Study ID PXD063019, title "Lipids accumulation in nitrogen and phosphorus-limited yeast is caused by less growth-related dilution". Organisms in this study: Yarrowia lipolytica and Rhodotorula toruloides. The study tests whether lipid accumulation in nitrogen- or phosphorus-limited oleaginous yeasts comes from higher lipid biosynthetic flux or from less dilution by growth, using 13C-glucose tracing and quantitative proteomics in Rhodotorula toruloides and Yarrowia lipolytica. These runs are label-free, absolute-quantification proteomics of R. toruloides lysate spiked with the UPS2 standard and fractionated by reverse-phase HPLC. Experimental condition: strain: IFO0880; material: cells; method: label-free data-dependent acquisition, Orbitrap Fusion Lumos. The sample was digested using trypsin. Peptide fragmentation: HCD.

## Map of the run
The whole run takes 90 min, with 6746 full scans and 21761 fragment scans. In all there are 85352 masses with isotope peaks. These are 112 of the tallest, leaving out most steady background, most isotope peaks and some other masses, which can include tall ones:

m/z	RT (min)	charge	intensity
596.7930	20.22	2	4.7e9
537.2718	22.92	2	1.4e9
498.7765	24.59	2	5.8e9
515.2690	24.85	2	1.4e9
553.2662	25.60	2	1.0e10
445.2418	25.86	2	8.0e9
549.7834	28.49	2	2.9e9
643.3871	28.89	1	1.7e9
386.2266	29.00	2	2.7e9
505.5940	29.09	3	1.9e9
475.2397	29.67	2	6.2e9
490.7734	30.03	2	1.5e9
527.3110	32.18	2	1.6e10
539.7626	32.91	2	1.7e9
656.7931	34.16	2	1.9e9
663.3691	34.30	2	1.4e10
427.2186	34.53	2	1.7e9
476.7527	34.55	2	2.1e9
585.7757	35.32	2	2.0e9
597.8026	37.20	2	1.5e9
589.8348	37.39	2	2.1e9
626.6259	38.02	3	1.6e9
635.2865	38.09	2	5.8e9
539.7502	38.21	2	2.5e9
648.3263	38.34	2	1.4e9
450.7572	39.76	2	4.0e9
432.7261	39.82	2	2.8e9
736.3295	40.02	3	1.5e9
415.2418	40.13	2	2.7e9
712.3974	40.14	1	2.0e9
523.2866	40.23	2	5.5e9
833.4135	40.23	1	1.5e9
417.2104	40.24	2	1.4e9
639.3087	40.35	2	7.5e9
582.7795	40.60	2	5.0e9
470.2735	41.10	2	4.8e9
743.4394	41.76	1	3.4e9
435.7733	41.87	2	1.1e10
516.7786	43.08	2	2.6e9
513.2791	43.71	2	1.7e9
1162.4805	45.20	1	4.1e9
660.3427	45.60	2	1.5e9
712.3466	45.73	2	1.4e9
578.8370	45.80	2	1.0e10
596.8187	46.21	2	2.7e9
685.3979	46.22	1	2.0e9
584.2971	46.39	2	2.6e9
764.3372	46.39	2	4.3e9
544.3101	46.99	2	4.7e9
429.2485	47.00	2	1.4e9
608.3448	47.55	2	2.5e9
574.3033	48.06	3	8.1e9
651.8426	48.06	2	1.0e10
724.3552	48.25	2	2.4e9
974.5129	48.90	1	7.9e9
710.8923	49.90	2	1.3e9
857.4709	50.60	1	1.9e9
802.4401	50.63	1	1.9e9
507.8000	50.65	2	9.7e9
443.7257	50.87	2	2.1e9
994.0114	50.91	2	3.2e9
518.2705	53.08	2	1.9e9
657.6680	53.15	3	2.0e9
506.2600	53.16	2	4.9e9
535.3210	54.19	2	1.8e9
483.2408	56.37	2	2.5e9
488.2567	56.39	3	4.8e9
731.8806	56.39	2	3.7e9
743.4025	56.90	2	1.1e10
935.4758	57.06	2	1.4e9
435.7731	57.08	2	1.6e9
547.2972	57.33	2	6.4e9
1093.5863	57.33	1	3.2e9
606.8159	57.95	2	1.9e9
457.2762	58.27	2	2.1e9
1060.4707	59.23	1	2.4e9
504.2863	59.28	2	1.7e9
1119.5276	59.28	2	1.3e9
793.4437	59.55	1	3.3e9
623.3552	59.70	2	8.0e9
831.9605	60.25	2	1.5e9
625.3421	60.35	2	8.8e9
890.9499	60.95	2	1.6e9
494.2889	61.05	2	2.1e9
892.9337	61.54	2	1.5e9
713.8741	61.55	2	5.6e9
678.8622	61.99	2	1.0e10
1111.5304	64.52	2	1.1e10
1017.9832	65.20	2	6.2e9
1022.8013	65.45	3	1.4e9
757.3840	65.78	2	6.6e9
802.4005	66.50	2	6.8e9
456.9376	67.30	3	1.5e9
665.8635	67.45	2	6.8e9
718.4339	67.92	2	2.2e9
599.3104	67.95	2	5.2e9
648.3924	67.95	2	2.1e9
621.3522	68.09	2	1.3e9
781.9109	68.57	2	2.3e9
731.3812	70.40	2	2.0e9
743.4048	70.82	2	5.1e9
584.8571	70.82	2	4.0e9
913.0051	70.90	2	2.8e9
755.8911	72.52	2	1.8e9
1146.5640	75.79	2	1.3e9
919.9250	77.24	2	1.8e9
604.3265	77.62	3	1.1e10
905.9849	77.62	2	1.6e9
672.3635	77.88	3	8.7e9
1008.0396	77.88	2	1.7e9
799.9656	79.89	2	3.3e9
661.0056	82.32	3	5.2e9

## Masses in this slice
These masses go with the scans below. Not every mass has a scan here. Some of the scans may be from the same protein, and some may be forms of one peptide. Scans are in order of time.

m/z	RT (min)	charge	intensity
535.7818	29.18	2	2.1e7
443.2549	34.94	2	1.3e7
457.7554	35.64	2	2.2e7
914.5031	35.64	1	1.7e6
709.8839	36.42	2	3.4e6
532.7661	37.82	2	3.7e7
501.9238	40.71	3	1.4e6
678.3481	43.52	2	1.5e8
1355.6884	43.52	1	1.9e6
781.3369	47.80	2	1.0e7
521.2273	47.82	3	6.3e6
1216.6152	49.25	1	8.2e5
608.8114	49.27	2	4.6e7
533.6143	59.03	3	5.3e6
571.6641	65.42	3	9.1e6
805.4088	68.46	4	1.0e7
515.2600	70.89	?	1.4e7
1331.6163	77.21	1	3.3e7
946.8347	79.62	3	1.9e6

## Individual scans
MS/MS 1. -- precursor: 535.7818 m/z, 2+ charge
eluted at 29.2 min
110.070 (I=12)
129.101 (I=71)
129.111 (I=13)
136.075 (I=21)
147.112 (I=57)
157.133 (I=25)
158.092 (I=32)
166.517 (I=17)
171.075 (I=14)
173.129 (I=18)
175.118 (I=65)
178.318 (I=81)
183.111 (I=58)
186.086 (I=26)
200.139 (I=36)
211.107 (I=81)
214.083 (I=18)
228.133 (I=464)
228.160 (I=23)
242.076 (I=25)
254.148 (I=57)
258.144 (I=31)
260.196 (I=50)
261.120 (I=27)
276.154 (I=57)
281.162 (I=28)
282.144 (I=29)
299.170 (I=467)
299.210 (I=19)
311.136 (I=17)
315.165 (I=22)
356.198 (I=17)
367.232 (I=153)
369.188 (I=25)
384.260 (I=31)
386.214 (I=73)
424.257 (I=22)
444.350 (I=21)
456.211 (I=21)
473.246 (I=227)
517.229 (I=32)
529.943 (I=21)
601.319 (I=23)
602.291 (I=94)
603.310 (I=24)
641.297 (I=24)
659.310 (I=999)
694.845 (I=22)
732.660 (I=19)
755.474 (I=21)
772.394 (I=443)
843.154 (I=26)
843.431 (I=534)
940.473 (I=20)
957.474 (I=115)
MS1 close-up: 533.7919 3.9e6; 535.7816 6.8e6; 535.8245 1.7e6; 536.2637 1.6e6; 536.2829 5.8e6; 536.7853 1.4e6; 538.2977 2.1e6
Sequence: LNALGESPNR
How sure: confident
Interpreted peaks: y1-NH3 = 158.092 | y1 = 175.118 | int. NA = 186.086 | a2 = 200.139 | b2-NH3 = 211.107 | b2 = 228.133 | b3-H2O = 281.162 | b3-NH3 = 282.144 | b3 = 299.170 | y3-NH3 = 369.188 | y3 = 386.214 | y4 = 473.246 | y5 = 602.291 | y6-H2O = 641.297 | y6 = 659.310 | y7 = 772.394 | y8 = 843.431 | y9 = 957.474

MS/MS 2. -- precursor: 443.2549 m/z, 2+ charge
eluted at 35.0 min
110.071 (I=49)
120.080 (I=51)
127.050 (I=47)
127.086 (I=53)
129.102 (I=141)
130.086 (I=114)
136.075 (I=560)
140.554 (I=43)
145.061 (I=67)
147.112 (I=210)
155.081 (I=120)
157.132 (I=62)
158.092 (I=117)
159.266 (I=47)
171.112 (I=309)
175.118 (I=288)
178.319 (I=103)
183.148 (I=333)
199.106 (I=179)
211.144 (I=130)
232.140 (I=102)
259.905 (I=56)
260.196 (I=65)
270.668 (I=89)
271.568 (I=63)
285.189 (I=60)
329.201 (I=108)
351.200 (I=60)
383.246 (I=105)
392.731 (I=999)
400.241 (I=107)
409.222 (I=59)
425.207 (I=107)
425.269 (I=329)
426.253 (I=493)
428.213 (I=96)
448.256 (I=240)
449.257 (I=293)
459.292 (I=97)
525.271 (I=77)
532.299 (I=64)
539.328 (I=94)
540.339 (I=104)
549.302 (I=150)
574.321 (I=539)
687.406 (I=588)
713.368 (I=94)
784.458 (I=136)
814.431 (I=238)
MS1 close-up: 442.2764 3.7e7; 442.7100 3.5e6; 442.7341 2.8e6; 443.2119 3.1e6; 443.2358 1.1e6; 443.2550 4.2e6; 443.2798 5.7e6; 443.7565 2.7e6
Sequence: TPLDAQIK
How sure: fairly confident
Interpreted peaks: y1-H2O = 129.102 | y1-NH3 = 130.086 | y1 = 147.112 | a2 = 171.112 | b2 = 199.106 | y2 = 260.196 | y7 2+ = 392.731 | int. LDAQ = 428.213 | y4 = 459.292 | y5 = 574.321 | y6 = 687.406 | y7 = 784.458

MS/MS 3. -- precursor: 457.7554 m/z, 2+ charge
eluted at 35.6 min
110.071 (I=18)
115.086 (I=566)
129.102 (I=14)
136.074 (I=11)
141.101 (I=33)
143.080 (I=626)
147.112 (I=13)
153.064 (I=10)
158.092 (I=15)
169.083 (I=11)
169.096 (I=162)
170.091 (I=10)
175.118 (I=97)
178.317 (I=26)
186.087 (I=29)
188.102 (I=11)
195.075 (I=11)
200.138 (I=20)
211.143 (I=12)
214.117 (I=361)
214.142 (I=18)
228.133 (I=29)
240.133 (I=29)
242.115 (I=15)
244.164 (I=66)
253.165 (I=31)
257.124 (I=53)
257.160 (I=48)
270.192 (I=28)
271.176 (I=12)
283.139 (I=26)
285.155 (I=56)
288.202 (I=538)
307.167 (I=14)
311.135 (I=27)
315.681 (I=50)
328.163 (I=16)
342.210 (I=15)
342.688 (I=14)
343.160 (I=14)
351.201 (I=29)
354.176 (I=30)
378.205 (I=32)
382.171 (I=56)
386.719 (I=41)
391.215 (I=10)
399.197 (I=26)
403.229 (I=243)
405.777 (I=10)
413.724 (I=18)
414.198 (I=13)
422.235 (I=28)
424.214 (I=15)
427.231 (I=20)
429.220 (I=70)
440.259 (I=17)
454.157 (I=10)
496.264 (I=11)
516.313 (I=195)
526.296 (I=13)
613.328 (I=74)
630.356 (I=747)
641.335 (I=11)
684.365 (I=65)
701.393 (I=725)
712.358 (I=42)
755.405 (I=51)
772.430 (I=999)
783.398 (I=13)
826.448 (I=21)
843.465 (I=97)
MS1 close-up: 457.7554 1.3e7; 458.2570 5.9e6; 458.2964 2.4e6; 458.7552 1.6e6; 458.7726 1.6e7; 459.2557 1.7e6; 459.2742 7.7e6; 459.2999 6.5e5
Sequence: AAAANLDLR
How sure: confident
Interpreted peaks: a2 = 115.086 | b2 = 143.080 | y1-NH3 = 158.092 | y1 = 175.118 | int. AN = 186.087 | int. NL-CO = 200.138 | b3 = 214.117 | int. NL = 228.133 | int. AAN = 257.124 | a4 = 257.160 | y2-H2O = 270.192 | y2-NH3 = 271.176 | b4 = 285.155 | y2 = 288.202 | y5-NH3 2+ = 307.167 | y5 2+ = 315.681 | int. AAAN = 328.163 | y6-NH3 2+ = 342.688 | int. NLD = 343.160 | y6 2+ = 351.201 | y7-NH3 2+ = 378.205 | b5-NH3 = 382.171 | y7 2+ = 386.719 | b5 = 399.197 | y3 = 403.229 | y8-NH3 2+ = 413.724 | int. ANLD = 414.198 | y8 2+ = 422.235 | y4 = 516.313 | y5-NH3 = 613.328 | y5 = 630.356 | y6-NH3 = 684.365 | y6 = 701.393 | y7-NH3 = 755.405 | y7 = 772.430 | y8 = 843.465

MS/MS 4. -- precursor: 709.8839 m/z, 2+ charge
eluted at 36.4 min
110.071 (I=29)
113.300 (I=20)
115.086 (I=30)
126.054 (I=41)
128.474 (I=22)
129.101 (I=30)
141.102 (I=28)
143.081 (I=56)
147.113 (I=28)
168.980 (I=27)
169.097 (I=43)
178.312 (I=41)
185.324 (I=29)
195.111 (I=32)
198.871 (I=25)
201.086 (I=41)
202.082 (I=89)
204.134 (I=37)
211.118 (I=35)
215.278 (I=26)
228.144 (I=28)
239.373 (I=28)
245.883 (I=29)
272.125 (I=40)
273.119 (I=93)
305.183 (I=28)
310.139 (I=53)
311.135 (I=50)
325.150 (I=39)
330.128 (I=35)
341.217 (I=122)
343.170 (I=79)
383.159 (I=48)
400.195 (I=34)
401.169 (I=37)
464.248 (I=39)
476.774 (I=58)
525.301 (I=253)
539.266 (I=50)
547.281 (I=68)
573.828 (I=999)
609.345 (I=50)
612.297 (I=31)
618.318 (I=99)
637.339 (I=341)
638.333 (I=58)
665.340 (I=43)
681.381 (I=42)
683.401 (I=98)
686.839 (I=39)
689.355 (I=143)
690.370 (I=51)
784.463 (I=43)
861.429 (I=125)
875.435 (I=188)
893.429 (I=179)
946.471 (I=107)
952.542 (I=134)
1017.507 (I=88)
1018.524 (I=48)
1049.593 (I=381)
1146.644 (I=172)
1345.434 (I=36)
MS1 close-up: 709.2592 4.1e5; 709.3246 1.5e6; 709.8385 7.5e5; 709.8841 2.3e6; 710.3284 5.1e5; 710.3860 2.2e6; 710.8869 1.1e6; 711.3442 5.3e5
Sequence: SNAPPPATPAPTIGK
How sure: confident
Interpreted peaks: y1-H2O = 129.101 | int. AP-CO = 141.102 | y1 = 147.113 | int. AP = 169.097 | int. PP = 195.111 | b2 = 202.082 | y2 = 204.134 | b3 = 273.119 | int. PPPAT = 464.248 | y10 2+ = 476.774 | y11 2+ = 525.301 | y12 2+ = 573.828 | y13 2+ = 609.345 | y7 = 683.401 | y8 = 784.463 | y10 = 952.542 | y11 = 1049.593 | y12 = 1146.644

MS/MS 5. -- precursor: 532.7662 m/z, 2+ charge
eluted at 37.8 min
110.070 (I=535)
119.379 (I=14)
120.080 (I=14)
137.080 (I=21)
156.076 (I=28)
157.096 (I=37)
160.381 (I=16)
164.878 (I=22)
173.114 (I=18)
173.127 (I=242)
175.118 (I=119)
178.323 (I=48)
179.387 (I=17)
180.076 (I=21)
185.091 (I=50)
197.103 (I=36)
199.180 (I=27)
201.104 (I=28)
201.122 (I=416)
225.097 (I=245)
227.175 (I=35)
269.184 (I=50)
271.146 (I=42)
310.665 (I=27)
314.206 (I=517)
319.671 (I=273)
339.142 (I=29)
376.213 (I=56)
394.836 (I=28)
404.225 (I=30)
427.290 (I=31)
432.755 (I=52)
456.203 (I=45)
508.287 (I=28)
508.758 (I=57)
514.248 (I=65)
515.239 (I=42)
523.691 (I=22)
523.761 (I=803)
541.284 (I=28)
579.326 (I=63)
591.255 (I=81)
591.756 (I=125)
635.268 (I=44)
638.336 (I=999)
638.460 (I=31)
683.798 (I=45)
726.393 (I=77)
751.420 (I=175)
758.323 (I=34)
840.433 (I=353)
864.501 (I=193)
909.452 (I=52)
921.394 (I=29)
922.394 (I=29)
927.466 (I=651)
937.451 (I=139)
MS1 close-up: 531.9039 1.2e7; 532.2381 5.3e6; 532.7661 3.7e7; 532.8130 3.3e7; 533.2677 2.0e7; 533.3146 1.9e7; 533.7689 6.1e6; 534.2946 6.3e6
Sequence: HSNFASFVR
How sure: confident
Interpreted peaks: imm(H) = 110.070 | imm(F) = 120.080 | y1 = 175.118 | a2 = 197.103 | b2 = 225.097 | b3 = 339.142 | y3-NH3 = 404.225 | y4 = 508.287 | precursor-H2O 2+ = 523.761 | y5 = 579.326 | y6 = 726.393 | y7 = 840.433 | y8-H2O = 909.452 | y8 = 927.466

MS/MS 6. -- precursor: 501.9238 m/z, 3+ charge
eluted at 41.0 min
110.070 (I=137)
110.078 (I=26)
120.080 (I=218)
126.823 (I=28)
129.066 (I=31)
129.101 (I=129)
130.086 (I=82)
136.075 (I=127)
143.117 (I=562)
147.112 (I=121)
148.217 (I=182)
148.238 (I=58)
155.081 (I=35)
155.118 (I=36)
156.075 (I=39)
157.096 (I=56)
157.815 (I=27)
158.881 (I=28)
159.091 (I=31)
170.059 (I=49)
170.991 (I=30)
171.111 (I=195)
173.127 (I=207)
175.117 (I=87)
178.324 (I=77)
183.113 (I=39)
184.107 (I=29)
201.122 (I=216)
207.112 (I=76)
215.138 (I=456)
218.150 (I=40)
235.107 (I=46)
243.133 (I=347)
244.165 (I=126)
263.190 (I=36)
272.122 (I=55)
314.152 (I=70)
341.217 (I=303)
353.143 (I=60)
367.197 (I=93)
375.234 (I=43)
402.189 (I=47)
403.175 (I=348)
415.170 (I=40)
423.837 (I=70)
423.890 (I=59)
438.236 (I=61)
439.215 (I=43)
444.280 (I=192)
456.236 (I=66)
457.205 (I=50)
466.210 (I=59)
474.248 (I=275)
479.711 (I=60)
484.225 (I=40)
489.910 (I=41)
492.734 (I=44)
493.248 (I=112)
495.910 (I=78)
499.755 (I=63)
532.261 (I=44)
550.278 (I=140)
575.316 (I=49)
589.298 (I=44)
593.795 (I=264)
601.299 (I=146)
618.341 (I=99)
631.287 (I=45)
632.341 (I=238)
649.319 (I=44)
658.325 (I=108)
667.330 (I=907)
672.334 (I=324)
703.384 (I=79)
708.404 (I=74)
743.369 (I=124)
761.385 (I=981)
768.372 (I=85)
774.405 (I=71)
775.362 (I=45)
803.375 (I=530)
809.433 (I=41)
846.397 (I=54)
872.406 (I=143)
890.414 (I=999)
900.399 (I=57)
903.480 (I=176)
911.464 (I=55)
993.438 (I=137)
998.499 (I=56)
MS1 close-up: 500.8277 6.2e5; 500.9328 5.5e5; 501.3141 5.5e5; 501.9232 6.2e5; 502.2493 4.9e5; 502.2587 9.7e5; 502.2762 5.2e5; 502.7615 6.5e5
Sequence: no peptide assigned

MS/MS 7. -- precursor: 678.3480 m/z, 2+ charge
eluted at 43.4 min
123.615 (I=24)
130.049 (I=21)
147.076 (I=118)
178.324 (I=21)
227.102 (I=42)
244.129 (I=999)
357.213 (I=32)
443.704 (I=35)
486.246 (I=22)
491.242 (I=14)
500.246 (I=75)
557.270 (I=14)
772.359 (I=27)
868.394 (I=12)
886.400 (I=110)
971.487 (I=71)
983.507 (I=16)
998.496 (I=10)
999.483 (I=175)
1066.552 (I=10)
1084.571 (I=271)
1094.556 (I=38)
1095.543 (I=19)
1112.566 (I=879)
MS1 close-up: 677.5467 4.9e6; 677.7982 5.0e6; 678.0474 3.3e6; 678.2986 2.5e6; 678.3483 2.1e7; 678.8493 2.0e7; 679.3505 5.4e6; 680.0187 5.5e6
Sequence: EREAASGANLLPQ
How sure: confident
Interpreted peaks: y1-NH3 = 130.049 | y1 = 147.076 | y2-NH3 = 227.102 | y2 = 244.129 | y3 = 357.213 | b9 2+ = 443.704 | b10-H2O 2+ = 491.242 | b10 2+ = 500.246 | b5 = 557.270 | b8 = 772.359 | b9-H2O = 868.394 | b9 = 886.400 | a10 = 971.487 | b10 = 999.483 | a11 = 1084.571 | b11-H2O = 1094.556 | b11-NH3 = 1095.543 | b11 = 1112.566

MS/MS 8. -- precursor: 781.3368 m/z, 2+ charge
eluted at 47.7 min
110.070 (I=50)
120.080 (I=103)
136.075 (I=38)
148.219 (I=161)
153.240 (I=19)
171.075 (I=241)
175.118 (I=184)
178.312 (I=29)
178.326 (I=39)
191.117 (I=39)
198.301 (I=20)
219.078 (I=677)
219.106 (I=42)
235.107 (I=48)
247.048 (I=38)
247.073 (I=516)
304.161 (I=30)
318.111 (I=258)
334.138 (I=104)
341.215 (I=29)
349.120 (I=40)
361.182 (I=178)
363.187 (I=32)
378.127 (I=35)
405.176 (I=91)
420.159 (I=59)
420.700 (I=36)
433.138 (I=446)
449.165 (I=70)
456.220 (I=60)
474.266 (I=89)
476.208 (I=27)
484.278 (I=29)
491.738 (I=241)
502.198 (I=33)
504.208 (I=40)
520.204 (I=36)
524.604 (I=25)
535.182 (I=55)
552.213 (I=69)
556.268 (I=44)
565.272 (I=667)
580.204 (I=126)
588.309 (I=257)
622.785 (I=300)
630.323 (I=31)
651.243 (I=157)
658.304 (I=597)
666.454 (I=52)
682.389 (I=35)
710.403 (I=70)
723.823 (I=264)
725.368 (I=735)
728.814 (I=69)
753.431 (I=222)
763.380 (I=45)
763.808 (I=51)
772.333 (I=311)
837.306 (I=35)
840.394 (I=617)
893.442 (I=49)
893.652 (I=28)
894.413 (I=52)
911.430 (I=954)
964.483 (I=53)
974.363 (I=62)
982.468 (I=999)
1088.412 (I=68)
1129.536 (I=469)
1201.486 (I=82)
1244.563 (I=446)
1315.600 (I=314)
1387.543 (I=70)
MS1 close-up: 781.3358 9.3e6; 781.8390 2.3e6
Sequence: DMADFAADHNLGER
How sure: confident
Interpreted peaks: imm(H) = 110.070 | imm(F) = 120.080 | y1 = 175.118 | a2 = 219.078 | b2 = 247.073 | y2 = 304.161 | b3 = 318.111 | int. ADF = 334.138 | y3 = 361.182 | int. ADFA = 405.176 | y7 2+ = 420.700 | b4 = 433.138 | y8 2+ = 456.220 | y4 = 474.266 | y9 2+ = 491.738 | a5 = 552.213 | y10-H2O 2+ = 556.268 | y10 2+ = 565.272 | b5 = 580.204 | y5 = 588.309 | y11 2+ = 622.785 | b6 = 651.243 | y12 2+ = 658.304 | y13 2+ = 723.823 | y6 = 725.368 | precursor-H2O 2+ = 772.333 | b8 = 837.306 | y7 = 840.394 | y8-NH3 = 894.413 | y8 = 911.430 | b9 = 974.363 | y9 = 982.468 | b10 = 1088.412 | y10 = 1129.536 | b11 = 1201.486 | y11 = 1244.563 | y12 = 1315.600 | b13 = 1387.543

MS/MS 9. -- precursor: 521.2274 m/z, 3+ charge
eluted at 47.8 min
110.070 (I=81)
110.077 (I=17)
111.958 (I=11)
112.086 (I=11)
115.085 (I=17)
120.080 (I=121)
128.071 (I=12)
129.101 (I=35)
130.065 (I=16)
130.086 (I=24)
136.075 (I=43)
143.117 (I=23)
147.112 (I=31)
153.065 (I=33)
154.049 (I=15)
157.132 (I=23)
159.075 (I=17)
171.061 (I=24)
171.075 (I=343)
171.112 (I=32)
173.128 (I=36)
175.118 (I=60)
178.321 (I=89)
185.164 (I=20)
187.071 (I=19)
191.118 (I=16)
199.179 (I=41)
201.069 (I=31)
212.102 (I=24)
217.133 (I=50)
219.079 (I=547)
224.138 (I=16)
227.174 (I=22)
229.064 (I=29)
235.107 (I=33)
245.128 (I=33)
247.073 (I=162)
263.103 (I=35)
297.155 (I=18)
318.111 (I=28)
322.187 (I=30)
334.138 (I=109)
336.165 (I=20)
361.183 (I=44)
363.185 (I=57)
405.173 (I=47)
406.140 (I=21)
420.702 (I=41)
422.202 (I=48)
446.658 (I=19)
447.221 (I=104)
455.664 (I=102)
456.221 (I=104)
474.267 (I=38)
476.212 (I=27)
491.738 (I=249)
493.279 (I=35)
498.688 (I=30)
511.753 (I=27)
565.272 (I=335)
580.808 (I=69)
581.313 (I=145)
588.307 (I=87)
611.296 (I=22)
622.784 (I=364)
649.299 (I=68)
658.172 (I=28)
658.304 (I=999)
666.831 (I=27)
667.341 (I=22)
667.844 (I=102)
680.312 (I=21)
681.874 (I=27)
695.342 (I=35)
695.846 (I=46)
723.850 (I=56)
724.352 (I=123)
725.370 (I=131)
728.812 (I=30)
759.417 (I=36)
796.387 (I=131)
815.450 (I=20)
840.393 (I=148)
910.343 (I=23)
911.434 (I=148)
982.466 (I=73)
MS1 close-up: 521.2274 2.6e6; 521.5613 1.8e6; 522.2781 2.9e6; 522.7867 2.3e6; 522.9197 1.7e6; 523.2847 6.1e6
Same neutral mass as scan 8, at another charge and at about the same time. Shared peaks include scan 8's y7 2+, y8, y8 2+, y9, y9 2+, y10 2+, y11 2+ and y12 2+.
Sequence: DMADFAADHNLGER
How sure: confident
Interpreted peaks: imm(H) = 110.070 | imm(R-NH3) = 112.086 | imm(F) = 120.080 | int. LG-CO = 143.117 | int. AD-CO = 159.075 | int. LG = 171.112 | y1 = 175.118 | int. AD = 187.071 | a2 = 219.079 | b2-H2O = 229.064 | int. DF-CO = 235.107 | b2 = 247.073 | int. DF = 263.103 | b3 = 318.111 | int. ADF = 334.138 | y3 = 361.183 | y6 2+ = 363.185 | int. ADFA = 405.173 | y7 2+ = 420.702 | y8-H2O 2+ = 447.221 | y8 2+ = 456.221 | y4 = 474.267 | y9 2+ = 491.738 | y10 2+ = 565.272 | y5 = 588.307 | y11 2+ = 622.784 | y12-H2O 2+ = 649.299 | y12 2+ = 658.304 | y6 = 725.370 | y7 = 840.393 | y8 = 911.434 | y9 = 982.466

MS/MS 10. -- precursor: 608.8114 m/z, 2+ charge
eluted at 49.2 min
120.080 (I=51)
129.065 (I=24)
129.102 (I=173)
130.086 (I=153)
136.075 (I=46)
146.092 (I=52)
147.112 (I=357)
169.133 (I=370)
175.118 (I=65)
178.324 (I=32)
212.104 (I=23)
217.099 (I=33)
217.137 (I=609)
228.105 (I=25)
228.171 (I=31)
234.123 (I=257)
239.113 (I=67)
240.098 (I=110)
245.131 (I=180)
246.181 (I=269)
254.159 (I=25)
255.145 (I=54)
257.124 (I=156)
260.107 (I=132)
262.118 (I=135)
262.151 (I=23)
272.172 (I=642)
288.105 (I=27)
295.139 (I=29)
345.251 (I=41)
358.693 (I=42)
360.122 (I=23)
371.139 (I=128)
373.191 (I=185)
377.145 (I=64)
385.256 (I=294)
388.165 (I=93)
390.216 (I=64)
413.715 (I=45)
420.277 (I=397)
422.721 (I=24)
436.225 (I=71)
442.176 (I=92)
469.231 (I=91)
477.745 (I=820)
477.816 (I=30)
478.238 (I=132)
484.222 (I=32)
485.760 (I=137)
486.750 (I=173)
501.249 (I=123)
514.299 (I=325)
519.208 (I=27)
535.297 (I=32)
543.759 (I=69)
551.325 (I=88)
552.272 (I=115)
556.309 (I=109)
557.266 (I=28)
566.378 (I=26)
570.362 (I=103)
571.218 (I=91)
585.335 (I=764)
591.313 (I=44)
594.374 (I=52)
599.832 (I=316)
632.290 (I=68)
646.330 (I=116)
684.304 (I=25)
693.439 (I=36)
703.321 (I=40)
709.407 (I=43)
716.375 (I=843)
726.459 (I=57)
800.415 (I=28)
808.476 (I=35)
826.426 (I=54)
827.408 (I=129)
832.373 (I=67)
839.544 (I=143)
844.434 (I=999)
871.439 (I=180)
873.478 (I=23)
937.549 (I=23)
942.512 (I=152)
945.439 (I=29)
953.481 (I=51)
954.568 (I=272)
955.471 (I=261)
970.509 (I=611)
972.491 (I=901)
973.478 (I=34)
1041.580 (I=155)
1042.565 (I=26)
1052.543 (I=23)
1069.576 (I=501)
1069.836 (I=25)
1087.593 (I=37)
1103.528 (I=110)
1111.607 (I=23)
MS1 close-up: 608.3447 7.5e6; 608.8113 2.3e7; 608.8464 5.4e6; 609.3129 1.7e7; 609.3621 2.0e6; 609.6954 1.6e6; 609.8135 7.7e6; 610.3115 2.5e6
Sequence: LMQQMAEIPR
How sure: confident
Interpreted peaks: y1 = 175.118 | a2 = 217.137 | b2 = 245.131 | y2-H2O = 254.159 | y2-NH3 = 255.145 | int. QQ = 257.124 | int. MQ = 260.107 | y2 = 272.172 | y6 2+ = 358.693 | b3 = 373.191 | y3 = 385.256 | int. MQQ = 388.165 | y7-H2O 2+ = 413.715 | y7 2+ = 422.721 | y8-H2O 2+ = 477.745 | y8-NH3 2+ = 478.238 | b4-NH3 = 484.222 | y8 2+ = 486.750 | b4 = 501.249 | y4 = 514.299 | int. MQQM = 519.208 | y9-NH3 2+ = 543.759 | y9 2+ = 552.272 | y5 = 585.335 | b5 = 632.290 | b6 = 703.321 | y6 = 716.375 | y7-H2O = 826.426 | y7-NH3 = 827.408 | b7 = 832.373 | y7 = 844.434 | y8-NH3 = 955.471 | y8 = 972.491 | y9 = 1103.528
Probably co-isolated: NFDLRPGAVVK [z=2] - y1 = 147.112 | y2 = 246.181 | b2 = 262.118 | y3 = 345.251 | b3 = 377.145 | y6 = 570.362 | b5 = 646.330 | y7 = 726.459 | y8 = 839.544 | b8 = 871.439 | y9 = 954.568 | b9 = 970.509 | b10 = 1069.576

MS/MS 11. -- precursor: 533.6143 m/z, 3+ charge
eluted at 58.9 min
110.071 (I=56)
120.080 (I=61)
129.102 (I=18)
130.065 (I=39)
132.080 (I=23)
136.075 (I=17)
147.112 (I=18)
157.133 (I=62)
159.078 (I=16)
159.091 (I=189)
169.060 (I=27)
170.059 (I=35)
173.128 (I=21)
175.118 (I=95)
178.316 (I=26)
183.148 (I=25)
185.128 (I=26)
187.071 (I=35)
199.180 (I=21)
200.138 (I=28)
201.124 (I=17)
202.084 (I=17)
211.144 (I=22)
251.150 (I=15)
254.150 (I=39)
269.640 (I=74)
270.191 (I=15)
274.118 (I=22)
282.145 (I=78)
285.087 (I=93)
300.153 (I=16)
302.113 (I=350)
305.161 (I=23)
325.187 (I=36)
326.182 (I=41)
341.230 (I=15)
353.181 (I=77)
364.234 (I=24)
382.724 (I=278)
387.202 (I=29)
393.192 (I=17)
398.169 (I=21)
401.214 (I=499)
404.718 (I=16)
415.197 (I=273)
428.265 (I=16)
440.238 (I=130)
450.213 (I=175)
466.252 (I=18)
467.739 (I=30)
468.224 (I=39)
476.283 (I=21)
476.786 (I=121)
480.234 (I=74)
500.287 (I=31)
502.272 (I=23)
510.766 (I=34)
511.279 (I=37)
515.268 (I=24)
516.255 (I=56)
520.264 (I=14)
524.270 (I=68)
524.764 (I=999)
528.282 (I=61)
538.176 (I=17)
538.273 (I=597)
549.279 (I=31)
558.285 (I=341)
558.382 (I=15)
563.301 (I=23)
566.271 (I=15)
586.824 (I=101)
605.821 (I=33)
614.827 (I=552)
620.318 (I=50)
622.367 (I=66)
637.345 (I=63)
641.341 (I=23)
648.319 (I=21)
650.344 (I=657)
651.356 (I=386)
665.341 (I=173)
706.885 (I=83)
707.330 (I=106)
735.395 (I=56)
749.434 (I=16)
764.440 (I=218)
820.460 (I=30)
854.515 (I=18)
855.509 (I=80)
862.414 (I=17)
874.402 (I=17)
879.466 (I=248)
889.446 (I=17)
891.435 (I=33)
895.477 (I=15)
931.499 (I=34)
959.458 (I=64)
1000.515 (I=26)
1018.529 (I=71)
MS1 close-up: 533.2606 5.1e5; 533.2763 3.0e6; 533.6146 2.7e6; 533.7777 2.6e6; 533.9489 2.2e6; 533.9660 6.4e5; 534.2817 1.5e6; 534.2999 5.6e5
Sequence: EGLALRPPDSLGMSR
How sure: confident
Interpreted peaks: a2 = 159.078 | b2-H2O = 169.060 | y1 = 175.118 | b2 = 187.071 | b3-H2O = 282.145 | b3 = 300.153 | int. ALR = 341.230 | b4-H2O = 353.181 | y3 = 393.192 | y4 = 450.213 | b9-H2O 2+ = 466.252 | y9 2+ = 480.234 | y10-H2O 2+ = 549.279 | y10 2+ = 558.285 | y5 = 563.301 | y11-H2O 2+ = 605.821 | y11 2+ = 614.827 | b6-H2O = 622.367 | y12-H2O 2+ = 641.341 | y12 2+ = 650.344 | y13 2+ = 706.885 | y14 2+ = 735.395 | y8 = 862.414 | b9-H2O = 931.499 | y9 = 959.458 | b10-H2O = 1018.529

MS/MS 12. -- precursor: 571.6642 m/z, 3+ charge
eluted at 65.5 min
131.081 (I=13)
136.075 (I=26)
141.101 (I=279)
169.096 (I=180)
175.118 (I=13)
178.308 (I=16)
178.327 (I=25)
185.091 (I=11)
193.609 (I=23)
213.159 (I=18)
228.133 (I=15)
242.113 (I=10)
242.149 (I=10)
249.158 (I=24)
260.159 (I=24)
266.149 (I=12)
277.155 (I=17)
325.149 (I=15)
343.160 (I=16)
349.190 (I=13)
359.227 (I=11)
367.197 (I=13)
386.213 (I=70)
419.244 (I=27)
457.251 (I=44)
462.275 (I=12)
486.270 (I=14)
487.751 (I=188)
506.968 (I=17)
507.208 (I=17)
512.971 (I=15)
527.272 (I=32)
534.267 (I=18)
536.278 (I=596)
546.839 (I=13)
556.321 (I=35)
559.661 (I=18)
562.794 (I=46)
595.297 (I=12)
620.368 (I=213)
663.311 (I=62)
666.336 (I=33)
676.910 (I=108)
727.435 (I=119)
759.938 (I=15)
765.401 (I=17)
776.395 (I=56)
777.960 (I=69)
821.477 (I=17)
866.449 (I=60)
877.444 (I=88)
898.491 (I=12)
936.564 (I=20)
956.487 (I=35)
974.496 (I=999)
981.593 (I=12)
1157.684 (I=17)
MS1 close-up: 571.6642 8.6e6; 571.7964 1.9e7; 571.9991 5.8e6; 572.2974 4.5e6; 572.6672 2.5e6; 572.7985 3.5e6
Sequence: ASTTIFRPGLLVAPGGR
How sure: confident
Interpreted peaks: a2 = 131.081 | y1 = 175.118 | y4 2+ = 193.609 | b3-H2O = 242.113 | b4-H2O = 343.160 | y4 = 386.213 | y5 = 457.251 | y11 2+ = 546.839 | y6 = 556.321 | y12 2+ = 620.368 | y13 2+ = 676.910 | y14 2+ = 727.435 | y15 2+ = 777.960 | y16 2+ = 821.477 | y10 = 936.564

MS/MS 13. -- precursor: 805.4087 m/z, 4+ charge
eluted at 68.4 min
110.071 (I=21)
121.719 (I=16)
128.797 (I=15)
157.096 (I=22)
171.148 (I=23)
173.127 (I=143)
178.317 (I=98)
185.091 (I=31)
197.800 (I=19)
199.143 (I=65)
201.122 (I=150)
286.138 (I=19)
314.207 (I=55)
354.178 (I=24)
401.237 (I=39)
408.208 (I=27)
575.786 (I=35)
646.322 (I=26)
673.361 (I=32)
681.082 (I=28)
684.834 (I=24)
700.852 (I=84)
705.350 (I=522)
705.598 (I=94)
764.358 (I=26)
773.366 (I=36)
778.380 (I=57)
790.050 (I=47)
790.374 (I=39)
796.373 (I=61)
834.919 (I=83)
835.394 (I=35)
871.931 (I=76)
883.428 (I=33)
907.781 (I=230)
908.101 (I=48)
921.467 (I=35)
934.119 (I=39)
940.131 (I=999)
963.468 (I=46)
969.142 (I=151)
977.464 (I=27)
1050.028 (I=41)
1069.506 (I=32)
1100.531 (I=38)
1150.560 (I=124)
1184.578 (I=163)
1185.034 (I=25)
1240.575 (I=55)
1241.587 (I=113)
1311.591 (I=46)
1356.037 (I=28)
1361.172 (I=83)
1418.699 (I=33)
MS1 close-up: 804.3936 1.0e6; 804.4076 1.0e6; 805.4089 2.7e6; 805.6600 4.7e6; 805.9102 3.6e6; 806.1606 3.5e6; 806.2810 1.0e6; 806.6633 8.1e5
Sequence: SIISPPAANPATDAAVNLDHLPHAGDGSGSLPR
How sure: fairly confident
Interpreted peaks: imm(H) = 110.071 | int. SP-CO = 157.096 | a2 = 173.127 | int. SP = 185.091 | b2 = 201.122 | b3 = 314.207 | int. PAAN = 354.178 | b4 = 401.237 | y12 2+ = 575.786 | y7 = 673.361 | y14 2+ = 700.852 | y24 3+ = 790.050 | y17 2+ = 871.931 | y28 3+ = 907.781 | y18 2+ = 921.467 | y29 3+ = 940.131 | y30 3+ = 969.142 | y21 2+ = 1050.028 | y22 2+ = 1100.531 | y12 = 1150.560 | y24 2+ = 1184.578 | y25 2+ = 1241.587 | y28 2+ = 1361.172

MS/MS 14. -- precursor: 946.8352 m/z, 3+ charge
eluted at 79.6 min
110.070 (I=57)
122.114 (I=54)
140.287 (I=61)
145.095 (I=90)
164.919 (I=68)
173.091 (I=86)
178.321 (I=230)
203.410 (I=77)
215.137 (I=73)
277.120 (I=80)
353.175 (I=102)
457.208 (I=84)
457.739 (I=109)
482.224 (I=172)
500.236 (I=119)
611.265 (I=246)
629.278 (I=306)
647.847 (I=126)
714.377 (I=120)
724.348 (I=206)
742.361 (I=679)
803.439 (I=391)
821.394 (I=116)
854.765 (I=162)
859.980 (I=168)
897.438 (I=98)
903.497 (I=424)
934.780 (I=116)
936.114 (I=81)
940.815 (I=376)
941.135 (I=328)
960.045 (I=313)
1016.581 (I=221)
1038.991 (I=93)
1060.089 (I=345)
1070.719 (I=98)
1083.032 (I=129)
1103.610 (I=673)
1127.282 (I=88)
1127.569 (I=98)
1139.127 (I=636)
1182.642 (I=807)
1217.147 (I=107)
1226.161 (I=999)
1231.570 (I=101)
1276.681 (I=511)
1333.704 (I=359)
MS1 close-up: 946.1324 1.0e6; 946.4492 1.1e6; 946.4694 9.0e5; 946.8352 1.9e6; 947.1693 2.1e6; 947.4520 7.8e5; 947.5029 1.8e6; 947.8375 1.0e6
Sequence: TANTSSASSLLSLPTLPSPVPTSPGGSRR
How sure: confident
Interpreted peaks: a2 = 145.095 | b2 = 173.091 | int. TL = 215.137 | b5-H2O = 457.208 | y9 2+ = 457.739 | y13 2+ = 647.847 | y16 2+ = 803.439 | y17 2+ = 859.980 | y9-NH3 = 897.438 | y18 2+ = 903.497 | precursor-H2O 3+ = 940.815 | y19 2+ = 960.045 | y20 2+ = 1016.581 | y21 2+ = 1060.089 | y22 2+ = 1103.610 | y23 2+ = 1139.127 | y24 2+ = 1182.642 | y25-H2O 2+ = 1217.147 | y25 2+ = 1226.161 | y26 2+ = 1276.681 | y27 2+ = 1333.704

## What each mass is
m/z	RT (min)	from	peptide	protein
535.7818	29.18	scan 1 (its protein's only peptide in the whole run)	LNALGESPNR	Nucleotide-diphospho-sugar transferase (A0A2S9ZYM5) (rests on one peptide)
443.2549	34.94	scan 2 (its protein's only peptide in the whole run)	TPLDAQIK	hydroxymethylglutaryl-CoA lyase (A0A0K3CIJ5) (rests on one peptide)
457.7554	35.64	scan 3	AAAANLDLR	DUF500-domain containing protein (A0A2S9ZWD1)
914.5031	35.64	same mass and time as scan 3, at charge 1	AAAANLDLR	DUF500-domain containing protein (A0A2S9ZWD1)
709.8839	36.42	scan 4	SNAPPPATPAPTIGK	Two-component response regulator (A0A511KMX2)
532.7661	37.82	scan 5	HSNFASFVR	Two-component response regulator (A0A511KMX2)
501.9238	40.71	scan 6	not assigned	-
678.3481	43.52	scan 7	EREAASGANLLPQ	Mitochondrial import inner membrane translocase subunit TIM13 (A0A0K3CTN8)
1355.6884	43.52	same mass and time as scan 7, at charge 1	EREAASGANLLPQ	Mitochondrial import inner membrane translocase subunit TIM13 (A0A0K3CTN8)
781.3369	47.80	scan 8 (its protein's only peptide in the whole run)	DMADFAADHNLGER	Cytochrome P450 (A0A2T0A516) (rests on one peptide)
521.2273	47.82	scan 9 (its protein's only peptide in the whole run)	DMADFAADHNLGER	Cytochrome P450 (A0A2T0A516) (rests on one peptide)
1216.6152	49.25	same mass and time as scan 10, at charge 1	LMQQMAEIPR	Two-component response regulator (A0A511KMX2)
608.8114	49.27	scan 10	LMQQMAEIPR	Two-component response regulator (A0A511KMX2)
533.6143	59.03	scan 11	EGLALRPPDSLGMSR	DUF500-domain containing protein (A0A2S9ZWD1)
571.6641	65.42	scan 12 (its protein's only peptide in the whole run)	ASTTIFRPGLLVAPGGR	NAD(P)-binding domain-containing protein (A0A0K3CF23) (rests on one peptide)
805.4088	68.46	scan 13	SIISPPAANPATDAAVNLDHLPHAGDGSGSLPR	BY PROTMAP: gi|342320239|gb|EGU12181.1| putative Leucine repeat containing protein [Rhodotorula glutinis ATCC 204091] (A0A0K3CLQ7)
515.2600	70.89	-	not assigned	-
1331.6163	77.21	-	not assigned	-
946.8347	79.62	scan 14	TANTSSASSLLSLPTLPSPVPTSPGGSRR	BY PROTMAP: gi|342320239|gb|EGU12181.1| putative Leucine repeat containing protein [Rhodotorula glutinis ATCC 204091] (A0A0K3CLQ7)

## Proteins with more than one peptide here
- Scans 3 and 11: 2 peptides of DUF500-domain containing protein (AAT19DRAFT_11708, A0A2S9ZWD1). These scans cover residues 374-388 and 620-628 of its 742 residues.
- Scans 4, 5 and 10: 3 peptides of Two-component response regulator (Rt10032_c16g5746, A0A511KMX2). These scans cover residues 163-171, 632-641 and 920-934 of its 1131 residues.
- Scans 13 and 14: 2 peptides of BY PROTMAP: gi|342320239|gb|EGU12181.1| putative Leucine repeat containing protein [Rhodotorula glutinis ATCC 204091] (FGENESH: predicted gene_11.230, A0A0K3CLQ7). These scans cover residues 735-763 and 1040-1072 of its 1917 residues.